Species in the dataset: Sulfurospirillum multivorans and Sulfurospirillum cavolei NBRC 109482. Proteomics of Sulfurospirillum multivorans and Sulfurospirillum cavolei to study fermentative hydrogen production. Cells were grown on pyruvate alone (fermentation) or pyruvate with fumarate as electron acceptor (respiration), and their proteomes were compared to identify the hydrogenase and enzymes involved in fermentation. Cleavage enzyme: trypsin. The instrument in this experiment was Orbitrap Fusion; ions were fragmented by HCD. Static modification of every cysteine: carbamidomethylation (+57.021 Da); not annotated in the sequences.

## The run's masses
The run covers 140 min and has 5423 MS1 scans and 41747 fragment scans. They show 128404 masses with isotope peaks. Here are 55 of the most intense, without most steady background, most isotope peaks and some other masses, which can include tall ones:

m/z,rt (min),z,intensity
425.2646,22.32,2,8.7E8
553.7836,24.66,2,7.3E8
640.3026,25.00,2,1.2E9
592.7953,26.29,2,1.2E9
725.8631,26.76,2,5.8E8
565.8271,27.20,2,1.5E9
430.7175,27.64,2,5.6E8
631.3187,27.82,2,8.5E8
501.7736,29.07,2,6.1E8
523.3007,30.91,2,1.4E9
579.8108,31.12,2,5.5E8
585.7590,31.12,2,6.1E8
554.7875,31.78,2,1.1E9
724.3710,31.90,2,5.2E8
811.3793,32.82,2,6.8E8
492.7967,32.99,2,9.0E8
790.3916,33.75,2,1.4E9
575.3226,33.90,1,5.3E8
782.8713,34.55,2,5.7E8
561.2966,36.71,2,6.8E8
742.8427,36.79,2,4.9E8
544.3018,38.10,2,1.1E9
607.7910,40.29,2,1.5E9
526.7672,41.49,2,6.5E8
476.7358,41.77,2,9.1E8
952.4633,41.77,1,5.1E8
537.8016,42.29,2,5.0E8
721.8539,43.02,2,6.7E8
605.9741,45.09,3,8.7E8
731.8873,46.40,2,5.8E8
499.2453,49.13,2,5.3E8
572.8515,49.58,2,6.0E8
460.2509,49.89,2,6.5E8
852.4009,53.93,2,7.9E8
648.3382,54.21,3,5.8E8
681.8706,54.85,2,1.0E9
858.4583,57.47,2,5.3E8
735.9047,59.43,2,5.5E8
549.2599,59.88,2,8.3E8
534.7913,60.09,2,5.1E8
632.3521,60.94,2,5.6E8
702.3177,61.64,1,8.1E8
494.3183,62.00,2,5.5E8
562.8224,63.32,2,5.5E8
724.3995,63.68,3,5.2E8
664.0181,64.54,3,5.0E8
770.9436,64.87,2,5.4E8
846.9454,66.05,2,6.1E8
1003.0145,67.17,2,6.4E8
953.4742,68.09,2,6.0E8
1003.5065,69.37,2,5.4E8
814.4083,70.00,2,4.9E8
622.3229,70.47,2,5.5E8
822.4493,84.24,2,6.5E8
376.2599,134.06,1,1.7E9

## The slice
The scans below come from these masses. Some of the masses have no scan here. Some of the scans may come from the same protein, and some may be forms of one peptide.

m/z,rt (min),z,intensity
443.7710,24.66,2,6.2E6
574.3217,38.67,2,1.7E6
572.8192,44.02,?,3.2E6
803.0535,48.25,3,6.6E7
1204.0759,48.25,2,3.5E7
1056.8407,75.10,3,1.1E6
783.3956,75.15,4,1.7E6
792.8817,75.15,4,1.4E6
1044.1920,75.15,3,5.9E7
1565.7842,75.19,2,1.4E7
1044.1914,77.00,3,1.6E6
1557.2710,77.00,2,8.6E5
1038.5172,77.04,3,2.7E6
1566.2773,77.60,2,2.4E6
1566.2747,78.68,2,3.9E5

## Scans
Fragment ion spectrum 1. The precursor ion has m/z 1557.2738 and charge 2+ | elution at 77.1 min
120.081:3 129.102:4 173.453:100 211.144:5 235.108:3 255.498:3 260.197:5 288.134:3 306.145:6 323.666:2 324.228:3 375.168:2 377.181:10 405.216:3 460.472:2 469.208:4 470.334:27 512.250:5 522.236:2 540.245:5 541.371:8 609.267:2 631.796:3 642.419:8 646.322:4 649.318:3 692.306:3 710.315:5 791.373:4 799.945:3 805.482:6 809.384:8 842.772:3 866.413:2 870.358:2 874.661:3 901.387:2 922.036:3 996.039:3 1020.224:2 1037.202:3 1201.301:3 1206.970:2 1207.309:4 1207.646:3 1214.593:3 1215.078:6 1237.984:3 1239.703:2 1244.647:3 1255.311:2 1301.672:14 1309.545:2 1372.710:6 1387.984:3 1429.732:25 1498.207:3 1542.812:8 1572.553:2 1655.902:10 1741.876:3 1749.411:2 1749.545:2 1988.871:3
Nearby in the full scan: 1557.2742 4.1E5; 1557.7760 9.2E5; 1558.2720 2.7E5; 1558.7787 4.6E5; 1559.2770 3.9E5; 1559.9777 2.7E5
Top hit: ASFAYSTVSDDQSVLLGAGN[-17.0265]GPSTYTAPLIK
Estimated probability: 0.35
Not ruled out: none of these (prob. 0.65)
Peak identities:
260.197	y2
470.334	y4
541.371	y5
642.419	y6
805.482	y7
1244.647	y12
1301.672	y13
1372.710	y14
1429.732	y15
1542.812	y16
1655.902	y17
306.145	b3
377.181	b4
540.245	b5
129.102	y1-H2O
288.134	b3-H2O
522.236	b5-H2O
609.267	b6-H2O
710.315	b7-H2O
809.384	b8-H2O
512.250	a5
211.144	PL internal
235.108	SF internal
324.228	PLI internal
469.208	SFAY internal
120.081	immonium F

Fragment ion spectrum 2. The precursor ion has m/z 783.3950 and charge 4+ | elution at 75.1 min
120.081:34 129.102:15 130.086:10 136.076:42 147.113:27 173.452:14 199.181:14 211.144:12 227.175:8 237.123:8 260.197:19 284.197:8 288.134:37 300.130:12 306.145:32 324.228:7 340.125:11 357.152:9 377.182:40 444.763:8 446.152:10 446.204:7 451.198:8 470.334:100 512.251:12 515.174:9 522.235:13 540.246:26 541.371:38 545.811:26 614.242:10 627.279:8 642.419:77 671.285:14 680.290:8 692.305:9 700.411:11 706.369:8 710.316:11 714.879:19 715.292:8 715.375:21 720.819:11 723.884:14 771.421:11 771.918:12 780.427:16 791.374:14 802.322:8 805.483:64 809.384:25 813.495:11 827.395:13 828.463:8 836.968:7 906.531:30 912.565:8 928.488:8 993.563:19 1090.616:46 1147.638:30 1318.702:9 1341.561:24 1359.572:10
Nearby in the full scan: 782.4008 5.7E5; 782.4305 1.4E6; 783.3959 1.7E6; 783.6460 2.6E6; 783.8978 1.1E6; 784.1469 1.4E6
Top hit: ASFAYSTVSDDQSVLLGAGNGPSTYTAPLIK
Estimated probability: 0.99
Peak identities:
147.113	y1
260.197	y2
470.334	y4
541.371	y5
642.419	y6
805.483	y7
906.531	y8
993.563	y9
1090.616	y10
545.811	y10++
1147.638	y11
1318.702	y13
723.884	y15++
780.427	y16++
836.968	y17++
306.145	b3
377.182	b4
540.246	b5
627.279	b6
827.395	b8
1359.572	b13
129.102	y1-H2O
130.086	y1-NH3
444.763	y8-H2O++
714.879	y15-H2O++
715.375	y15-NH3++
771.421	y16-H2O++
771.918	y16-NH3++
828.463	y17-NH3++
288.134	b3-H2O
522.235	b5-H2O
710.316	b7-H2O
809.384	b8-H2O
1341.561	b13-H2O
512.251	a5
199.181	LL-CO internal
211.144	PL internal
227.175	LL internal
284.197	LLG internal
300.130	GAGN internal
324.228	PLI internal
446.152	SDDQ internal
120.081	immonium F
136.076	immonium Y

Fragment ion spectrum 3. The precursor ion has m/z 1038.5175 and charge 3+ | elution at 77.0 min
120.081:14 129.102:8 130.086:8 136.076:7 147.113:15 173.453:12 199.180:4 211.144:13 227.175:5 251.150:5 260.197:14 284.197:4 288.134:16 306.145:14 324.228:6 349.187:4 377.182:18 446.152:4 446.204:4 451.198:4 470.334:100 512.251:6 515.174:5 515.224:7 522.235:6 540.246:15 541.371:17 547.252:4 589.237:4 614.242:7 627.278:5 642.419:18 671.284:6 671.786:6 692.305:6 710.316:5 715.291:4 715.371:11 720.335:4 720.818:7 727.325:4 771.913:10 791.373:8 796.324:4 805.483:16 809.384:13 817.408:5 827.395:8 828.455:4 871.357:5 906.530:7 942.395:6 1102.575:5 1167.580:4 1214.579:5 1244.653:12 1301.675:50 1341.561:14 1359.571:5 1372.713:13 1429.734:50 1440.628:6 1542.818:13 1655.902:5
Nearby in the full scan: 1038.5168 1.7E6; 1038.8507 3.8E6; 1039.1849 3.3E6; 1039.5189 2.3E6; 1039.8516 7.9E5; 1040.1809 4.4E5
Relative to scan 2, the neutral mass is about 17.02 Da lighter. The peaks in common include scan 2's b13, y1, y2, y4, y5, y6, y7 and y8. Shifted by that mass, divided by the ion's charge: scan 2's y13 to 1301.675, y15++ to 715.371, y16++ to 771.913, y17++ to 828.455.
Top hit: ASFAYSTVSDDQSVLLGAGN[-17.0265]GPSTYTAPLIK
Estimated probability: 0.70
Not ruled out: none of these (prob. 0.30)
Peak identities:
147.113	y1
260.197	y2
470.334	y4
541.371	y5
642.419	y6
805.483	y7
906.530	y8
1244.653	y12
1301.675	y13
1372.713	y14
1429.734	y15
715.371	y15++
1542.818	y16
771.913	y16++
1655.902	y17
828.455	y17++
306.145	b3
377.182	b4
540.246	b5
627.278	b6
827.395	b8
1359.571	b13
129.102	y1-H2O
130.086	y1-NH3
288.134	b3-H2O
522.235	b5-H2O
710.316	b7-H2O
809.384	b8-H2O
1341.561	b13-H2O
1440.628	b14-H2O
349.187	a4
512.251	a5
199.180	LL-CO internal
211.144	PL internal
227.175	LL internal
284.197	LLG internal
324.228	PLI internal
446.152	SDDQ internal
120.081	immonium F
136.076	immonium Y

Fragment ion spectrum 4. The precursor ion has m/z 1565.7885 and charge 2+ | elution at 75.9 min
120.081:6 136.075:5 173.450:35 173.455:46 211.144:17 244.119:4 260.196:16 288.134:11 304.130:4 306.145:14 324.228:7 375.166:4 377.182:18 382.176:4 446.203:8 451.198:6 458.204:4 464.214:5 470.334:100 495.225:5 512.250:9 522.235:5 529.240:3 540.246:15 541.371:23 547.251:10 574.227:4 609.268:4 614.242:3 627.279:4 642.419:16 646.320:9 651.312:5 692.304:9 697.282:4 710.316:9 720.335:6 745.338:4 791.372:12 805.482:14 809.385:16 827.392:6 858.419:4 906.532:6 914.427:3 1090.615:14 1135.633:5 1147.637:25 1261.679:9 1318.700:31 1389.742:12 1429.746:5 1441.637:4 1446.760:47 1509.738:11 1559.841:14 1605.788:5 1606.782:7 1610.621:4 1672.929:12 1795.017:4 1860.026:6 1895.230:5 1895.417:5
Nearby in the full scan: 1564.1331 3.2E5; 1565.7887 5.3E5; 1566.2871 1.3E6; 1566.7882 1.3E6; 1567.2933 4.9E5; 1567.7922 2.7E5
Same neutral mass as scan 2, at another charge. The peaks in common include scan 2's y4, y5, y6, y7, y8, y10, y11 and y13.
Top hit: ASFAYSTVSDDQSVLLGAGNGPSTYTAPLIK
Estimated probability: 0.99
Peak identities:
260.196	y2
470.334	y4
541.371	y5
642.419	y6
805.482	y7
906.532	y8
1090.615	y10
1147.637	y11
1261.679	y12
1318.700	y13
1389.742	y14
1446.760	y15
1559.841	y16
1672.929	y17
306.145	b3
377.182	b4
540.246	b5
627.279	b6
827.392	b8
914.427	b9
288.134	b3-H2O
522.235	b5-H2O
609.268	b6-H2O
710.316	b7-H2O
809.385	b8-H2O
512.250	a5
211.144	PL internal
324.228	PLI internal
382.176	FAY internal
120.081	immonium F
136.075	immonium Y

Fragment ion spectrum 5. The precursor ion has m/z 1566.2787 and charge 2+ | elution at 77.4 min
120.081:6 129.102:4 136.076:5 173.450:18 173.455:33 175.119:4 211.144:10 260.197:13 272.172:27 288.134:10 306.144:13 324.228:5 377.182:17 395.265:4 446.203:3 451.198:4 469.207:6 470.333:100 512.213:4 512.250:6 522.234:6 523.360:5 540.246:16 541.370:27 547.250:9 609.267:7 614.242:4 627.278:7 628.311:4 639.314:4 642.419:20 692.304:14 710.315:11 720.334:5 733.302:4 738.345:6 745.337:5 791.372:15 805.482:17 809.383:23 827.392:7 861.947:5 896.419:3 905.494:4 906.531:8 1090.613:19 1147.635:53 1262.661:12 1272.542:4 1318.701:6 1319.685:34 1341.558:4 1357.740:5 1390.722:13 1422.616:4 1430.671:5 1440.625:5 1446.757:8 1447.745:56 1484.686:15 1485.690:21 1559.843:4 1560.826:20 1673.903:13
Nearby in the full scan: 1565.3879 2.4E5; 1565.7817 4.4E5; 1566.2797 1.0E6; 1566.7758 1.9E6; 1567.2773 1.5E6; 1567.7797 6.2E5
Relative to scan 4, this peptide measures about 0.98 Da heavier. The peaks in common include that scan's y2, y4, y5, y6, y7, y8, y10 and y11. Moved by the same mass: scan 4's y12 to 1262.661, y13 to 1319.685, y14 to 1390.722, y15 to 1447.745, y16 to 1560.826.
Top hit: ASFAYSTVSDDQSVLLGAGN[+0.9840]GPSTYTAPLIK
Estimated probability: 0.99
Peak identities:
260.197	y2
470.333	y4
541.370	y5
642.419	y6
805.482	y7
906.531	y8
1090.613	y10
1147.635	y11
1262.661	y12
1319.685	y13
1390.722	y14
1447.745	y15
1560.826	y16
1673.903	y17
306.144	b3
377.182	b4
540.246	b5
627.278	b6
827.392	b8
1272.542	b12
129.102	y1-H2O
288.134	b3-H2O
522.234	b5-H2O
609.267	b6-H2O
710.315	b7-H2O
809.383	b8-H2O
896.419	b9-H2O
1341.558	b13-H2O
1440.625	b14-H2O
512.250	a5
211.144	PL internal
324.228	PLI internal
395.265	APLI internal
469.207	SFAY internal
120.081	immonium F
136.076	immonium Y

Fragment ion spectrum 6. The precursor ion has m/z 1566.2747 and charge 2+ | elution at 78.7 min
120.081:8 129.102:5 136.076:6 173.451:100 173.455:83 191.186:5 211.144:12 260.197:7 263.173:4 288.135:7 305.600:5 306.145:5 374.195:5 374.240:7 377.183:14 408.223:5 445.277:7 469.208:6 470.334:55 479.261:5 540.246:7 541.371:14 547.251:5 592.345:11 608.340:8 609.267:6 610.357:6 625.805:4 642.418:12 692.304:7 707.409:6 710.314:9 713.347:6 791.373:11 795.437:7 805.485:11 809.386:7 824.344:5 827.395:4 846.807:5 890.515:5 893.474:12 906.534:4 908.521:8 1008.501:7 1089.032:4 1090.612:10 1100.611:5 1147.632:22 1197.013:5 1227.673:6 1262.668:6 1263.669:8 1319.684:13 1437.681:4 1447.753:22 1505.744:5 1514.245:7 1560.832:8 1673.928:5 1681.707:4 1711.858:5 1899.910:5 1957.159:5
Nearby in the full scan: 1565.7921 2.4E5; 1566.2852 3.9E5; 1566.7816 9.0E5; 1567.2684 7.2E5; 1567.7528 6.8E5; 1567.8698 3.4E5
Same precursor as scan 5. The peaks in common include scan 5's y8, y10, y11, y12, y13, y15, y16 and y17.
Top hit: ASFAYSTVSDDQSVLLGAGN[+0.9840]GPSTYTAPLIK
Estimated probability: 0.99
Peak identities:
260.197	y2
470.334	y4
541.371	y5
642.418	y6
805.485	y7
906.534	y8
1090.612	y10
1147.632	y11
1262.668	y12
1319.684	y13
1447.753	y15
1560.832	y16
1673.928	y17
306.145	b3
377.183	b4
540.246	b5
827.395	b8
129.102	y1-H2O
288.135	b3-H2O
609.267	b6-H2O
710.314	b7-H2O
809.386	b8-H2O
469.208	SFAY internal
120.081	immonium F
136.076	immonium Y
1263.669	y12 iso1

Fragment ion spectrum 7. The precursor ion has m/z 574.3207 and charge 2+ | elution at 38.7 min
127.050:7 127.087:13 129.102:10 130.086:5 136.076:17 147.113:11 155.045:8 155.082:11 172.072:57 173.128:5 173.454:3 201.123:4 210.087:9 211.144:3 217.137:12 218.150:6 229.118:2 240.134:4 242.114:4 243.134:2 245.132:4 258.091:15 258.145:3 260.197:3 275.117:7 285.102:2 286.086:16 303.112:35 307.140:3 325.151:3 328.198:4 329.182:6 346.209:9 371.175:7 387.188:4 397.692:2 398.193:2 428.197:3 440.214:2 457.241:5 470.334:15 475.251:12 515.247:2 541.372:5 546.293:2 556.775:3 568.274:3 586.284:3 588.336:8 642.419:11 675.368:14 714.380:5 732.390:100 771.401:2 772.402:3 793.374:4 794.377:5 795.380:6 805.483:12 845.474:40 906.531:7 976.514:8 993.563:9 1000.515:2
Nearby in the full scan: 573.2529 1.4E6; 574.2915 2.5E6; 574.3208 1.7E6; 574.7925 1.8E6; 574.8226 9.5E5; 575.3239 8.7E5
Against scan 2, the neutral mass is about 1982.92 Da lighter. Recurring here: scan 2's y1, y2, y4, y5, y6, y7, y8 and y9.
Top hit: GPSTYTAPLIK
Estimated probability: 0.99
Peak identities:
147.113	y1
260.197	y2
470.334	y4
541.372	y5
642.419	y6
805.483	y7
906.531	y8
993.563	y9
155.082	b2
242.114	b3
129.102	y1-H2O
130.086	y1-NH3
325.151	b4-H2O
127.087	a2
136.076	immonium Y

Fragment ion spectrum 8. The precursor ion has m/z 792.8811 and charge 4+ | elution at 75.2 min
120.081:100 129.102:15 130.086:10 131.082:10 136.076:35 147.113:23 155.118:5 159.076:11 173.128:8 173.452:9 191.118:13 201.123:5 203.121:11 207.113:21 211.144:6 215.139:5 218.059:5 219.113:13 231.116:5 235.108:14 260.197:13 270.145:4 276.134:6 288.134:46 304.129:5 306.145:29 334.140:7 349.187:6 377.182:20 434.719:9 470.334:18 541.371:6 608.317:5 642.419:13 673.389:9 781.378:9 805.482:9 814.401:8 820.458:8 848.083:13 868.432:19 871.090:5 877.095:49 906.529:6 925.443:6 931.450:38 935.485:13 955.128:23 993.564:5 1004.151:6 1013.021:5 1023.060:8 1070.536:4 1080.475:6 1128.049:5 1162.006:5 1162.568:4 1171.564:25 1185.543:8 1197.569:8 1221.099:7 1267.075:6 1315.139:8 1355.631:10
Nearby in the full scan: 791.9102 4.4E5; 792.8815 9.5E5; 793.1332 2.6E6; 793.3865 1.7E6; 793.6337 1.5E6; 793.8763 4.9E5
Against scan 4, this peptide measures about 37.93 Da heavier. The peaks in common include that scan's b3, b4, y2, y4, y5, y6, y7 and y8.
Top hit: ASFAYSTVSDDQSVLLGAGNGPSTYTAPLIK with a calcium ion in place of two protons (+37.947 Da) (unlocalised)
Estimated probability: 0.90
Peak identities:
147.113	y1
260.197	y2
470.334	y4
541.371	y5
642.419	y6
805.482	y7
906.529	y8
993.564	y9
1070.536	y21++
1128.049	y22++
1171.564	y23++
1221.099	y24++
1315.139	y26++
159.076	b2
306.145	b3
377.182	b4
129.102	y1-H2O
130.086	y1-NH3
1162.568	y23-H2O++
288.134	b3-H2O
131.082	a2
349.187	a4
173.128	TV-CO internal
191.118	FA-CO internal
201.123	TV internal
207.113	SF-CO internal
211.144	PL internal
219.113	FA internal
235.108	SF internal
270.145	TAP internal
120.081	immonium F
136.076	immonium Y

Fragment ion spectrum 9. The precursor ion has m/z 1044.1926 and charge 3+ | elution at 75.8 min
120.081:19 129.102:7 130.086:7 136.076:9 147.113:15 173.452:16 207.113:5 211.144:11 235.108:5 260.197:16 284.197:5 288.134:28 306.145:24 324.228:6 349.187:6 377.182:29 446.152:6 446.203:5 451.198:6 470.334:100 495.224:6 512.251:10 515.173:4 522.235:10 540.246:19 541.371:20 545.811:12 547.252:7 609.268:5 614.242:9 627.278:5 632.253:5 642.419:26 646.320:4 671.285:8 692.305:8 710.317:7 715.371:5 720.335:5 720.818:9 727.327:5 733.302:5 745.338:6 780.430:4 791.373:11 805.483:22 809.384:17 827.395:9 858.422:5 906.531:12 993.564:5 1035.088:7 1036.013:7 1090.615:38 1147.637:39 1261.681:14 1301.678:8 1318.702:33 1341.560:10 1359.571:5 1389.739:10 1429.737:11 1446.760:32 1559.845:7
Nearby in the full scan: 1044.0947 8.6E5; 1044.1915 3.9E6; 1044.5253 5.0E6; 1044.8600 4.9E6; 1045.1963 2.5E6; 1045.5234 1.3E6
The same neutral mass as scan 2, in a different charge state. Recurring here: scan 2's y7, y8, y9, y10, y10++, y11, y13 and y16++.
Top hit: ASFAYSTVSDDQSVLLGAGNGPSTYTAPLIK
Estimated probability: 0.99
Peak identities:
147.113	y1
260.197	y2
470.334	y4
541.371	y5
642.419	y6
805.483	y7
906.531	y8
993.564	y9
1090.615	y10
545.811	y10++
1147.637	y11
1261.681	y12
1318.702	y13
1389.739	y14
1446.760	y15
1559.845	y16
780.430	y16++
306.145	b3
377.182	b4
540.246	b5
627.278	b6
827.395	b8
1359.571	b13
129.102	y1-H2O
130.086	y1-NH3
1301.678	y13-NH3
1429.737	y15-NH3
715.371	y15-NH3++
288.134	b3-H2O
522.235	b5-H2O
609.268	b6-H2O
710.317	b7-H2O
809.384	b8-H2O
1341.560	b13-H2O
349.187	a4
512.251	a5
207.113	SF-CO internal
211.144	PL internal
235.108	SF internal
284.197	LLG internal
324.228	PLI internal
446.152	SDDQ internal
120.081	immonium F
136.076	immonium Y

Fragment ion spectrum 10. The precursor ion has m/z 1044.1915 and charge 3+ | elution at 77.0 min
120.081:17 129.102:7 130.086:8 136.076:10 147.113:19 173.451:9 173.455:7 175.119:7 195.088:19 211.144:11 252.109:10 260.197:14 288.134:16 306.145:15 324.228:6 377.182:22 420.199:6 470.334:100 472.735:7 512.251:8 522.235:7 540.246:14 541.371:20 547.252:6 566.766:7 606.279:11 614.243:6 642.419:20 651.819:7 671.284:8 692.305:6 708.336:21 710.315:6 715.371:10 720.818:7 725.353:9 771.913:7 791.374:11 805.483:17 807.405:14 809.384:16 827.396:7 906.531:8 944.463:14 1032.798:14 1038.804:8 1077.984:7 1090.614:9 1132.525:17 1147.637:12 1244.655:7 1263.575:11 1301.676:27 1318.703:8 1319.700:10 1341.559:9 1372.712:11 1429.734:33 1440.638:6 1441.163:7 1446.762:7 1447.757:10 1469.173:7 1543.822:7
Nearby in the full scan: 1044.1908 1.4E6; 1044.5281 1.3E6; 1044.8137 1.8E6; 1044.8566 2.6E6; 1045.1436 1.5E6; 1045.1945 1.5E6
Same neutral mass as scan 2, at another charge, but 2 min later. Shared peaks include that scan's y4, y5, y6, y7, y8, y10, y11 and y13.
Top hit: ASFAYSTVSDDQSVLLGAGNGPSTYTAPLIK
Estimated probability: 0.99
Peak identities:
147.113	y1
260.197	y2
470.334	y4
541.371	y5
642.419	y6
805.483	y7
906.531	y8
1090.614	y10
1147.637	y11
1318.703	y13
1446.762	y15
306.145	b3
377.182	b4
540.246	b5
827.396	b8
129.102	y1-H2O
130.086	y1-NH3
1244.655	y12-NH3
1301.676	y13-NH3
1372.712	y14-NH3
1429.734	y15-NH3
715.371	y15-NH3++
771.913	y16-NH3++
288.134	b3-H2O
522.235	b5-H2O
710.315	b7-H2O
809.384	b8-H2O
1341.559	b13-H2O
1440.638	b14-H2O
512.251	a5
211.144	PL internal
324.228	PLI internal
120.081	immonium F
136.076	immonium Y
1319.700	y13 iso1
1447.757	y15 iso1
Likely co-fragmented peptide: GHGPAWGNSLFEDNAEFGLGMHVATETMR (3+), giving y1 175.119, b2 195.088, b3 252.109, b5 420.199, b6 606.279, y6 708.336, y7 807.405, y8 944.463, y10 1132.525

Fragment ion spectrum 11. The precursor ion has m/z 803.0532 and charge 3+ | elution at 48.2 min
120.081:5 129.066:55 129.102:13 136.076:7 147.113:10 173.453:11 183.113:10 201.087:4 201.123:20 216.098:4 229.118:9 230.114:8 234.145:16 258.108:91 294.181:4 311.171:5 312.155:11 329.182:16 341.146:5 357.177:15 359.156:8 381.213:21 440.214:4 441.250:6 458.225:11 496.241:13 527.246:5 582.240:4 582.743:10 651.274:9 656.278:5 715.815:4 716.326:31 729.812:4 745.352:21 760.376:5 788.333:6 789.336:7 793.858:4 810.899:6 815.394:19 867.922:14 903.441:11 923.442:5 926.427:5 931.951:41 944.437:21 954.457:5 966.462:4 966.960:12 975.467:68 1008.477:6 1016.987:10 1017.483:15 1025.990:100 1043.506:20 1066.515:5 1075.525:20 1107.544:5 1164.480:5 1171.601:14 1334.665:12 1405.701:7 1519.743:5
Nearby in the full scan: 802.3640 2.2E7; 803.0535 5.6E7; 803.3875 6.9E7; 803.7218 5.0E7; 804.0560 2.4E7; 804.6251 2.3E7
Top hit: GAEVTSGANTNAYKVEVGYDFSK
Estimated probability: 0.99
Peak identities:
147.113	y1
234.145	y2
381.213	y3
496.241	y4
716.326	y6
815.394	y7
944.437	y8
1043.506	y9
1171.601	y10
1334.665	y11
1405.701	y12
1519.743	y13
760.376	y13++
810.899	y14++
867.922	y15++
903.441	y16++
931.951	y17++
975.467	y18++
1025.990	y19++
1075.525	y20++
129.066	b2
258.108	b3
357.177	b4
458.225	b5
129.102	y1-H2O
926.427	y8-H2O
923.442	y17-NH3++
966.462	y18-H2O++
966.960	y18-NH3++
1016.987	y19-H2O++
1017.483	y19-NH3++
1066.515	y20-H2O++
440.214	b5-H2O
527.246	b6-H2O
230.114	a3
329.182	a4
183.113	VT-H2O internal
201.087	AE internal
201.123	VT internal
216.098	NT internal
229.118	EV internal
120.081	immonium F
136.076	immonium Y

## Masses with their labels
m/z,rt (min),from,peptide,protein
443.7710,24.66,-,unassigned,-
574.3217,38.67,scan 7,GPSTYTAPLIK,Outer membrane porin (A0AA86AMI0)
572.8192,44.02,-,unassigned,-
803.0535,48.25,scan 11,GAEVTSGANTNAYKVEVGYDFSK,Outer membrane porin (A0AA86AMI0)
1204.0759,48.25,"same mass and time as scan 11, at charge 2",GAEVTSGANTNAYKVEVGYDFSK,Outer membrane porin (A0AA86AMI0)
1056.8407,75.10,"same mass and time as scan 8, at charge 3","ASFAYSTVSDDQSVLLGAGNGPSTYTAPLIK plus a calcium ion in place of two protons (+37.947 Da), site not determined",Outer membrane porin (A0AA86AMI0)
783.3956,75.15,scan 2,ASFAYSTVSDDQSVLLGAGNGPSTYTAPLIK,Outer membrane porin (A0AA86AMI0)
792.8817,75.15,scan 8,ASFAYSTVSDDQSVLLGAGNGPSTYTAPLIK + a calcium ion in place of two protons (+37.947 Da) (site open),Outer membrane porin (A0AA86AMI0)
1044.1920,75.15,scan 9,ASFAYSTVSDDQSVLLGAGNGPSTYTAPLIK,Outer membrane porin (A0AA86AMI0)
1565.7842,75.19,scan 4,ASFAYSTVSDDQSVLLGAGNGPSTYTAPLIK,Outer membrane porin (A0AA86AMI0)
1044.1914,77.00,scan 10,ASFAYSTVSDDQSVLLGAGNGPSTYTAPLIK,Outer membrane porin (A0AA86AMI0)
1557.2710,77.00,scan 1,ASFAYSTVSDDQSVLLGAGN[-17.0265]GPSTYTAPLIK (only a guess),"Outer membrane porin (A0AA86AMI0), if the peptide is right"
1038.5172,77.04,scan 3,ASFAYSTVSDDQSVLLGAGN[-17.0265]GPSTYTAPLIK (uncertain),"Outer membrane porin (A0AA86AMI0), if the peptide is right"
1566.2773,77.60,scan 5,ASFAYSTVSDDQSVLLGAGN[+0.9840]GPSTYTAPLIK,Outer membrane porin (A0AA86AMI0)
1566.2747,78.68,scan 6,ASFAYSTVSDDQSVLLGAGN[+0.9840]GPSTYTAPLIK,Outer membrane porin (A0AA86AMI0)

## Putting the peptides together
- Scans 2, 4, 5, 6, 7, 8, 9, 10 and 11: 3 peptides of Outer membrane porin (SMUL_0926, A0AA86AMI0). These scans cover residues 310-363 of its 448 residues. Scans 1 and 3 may belong here too.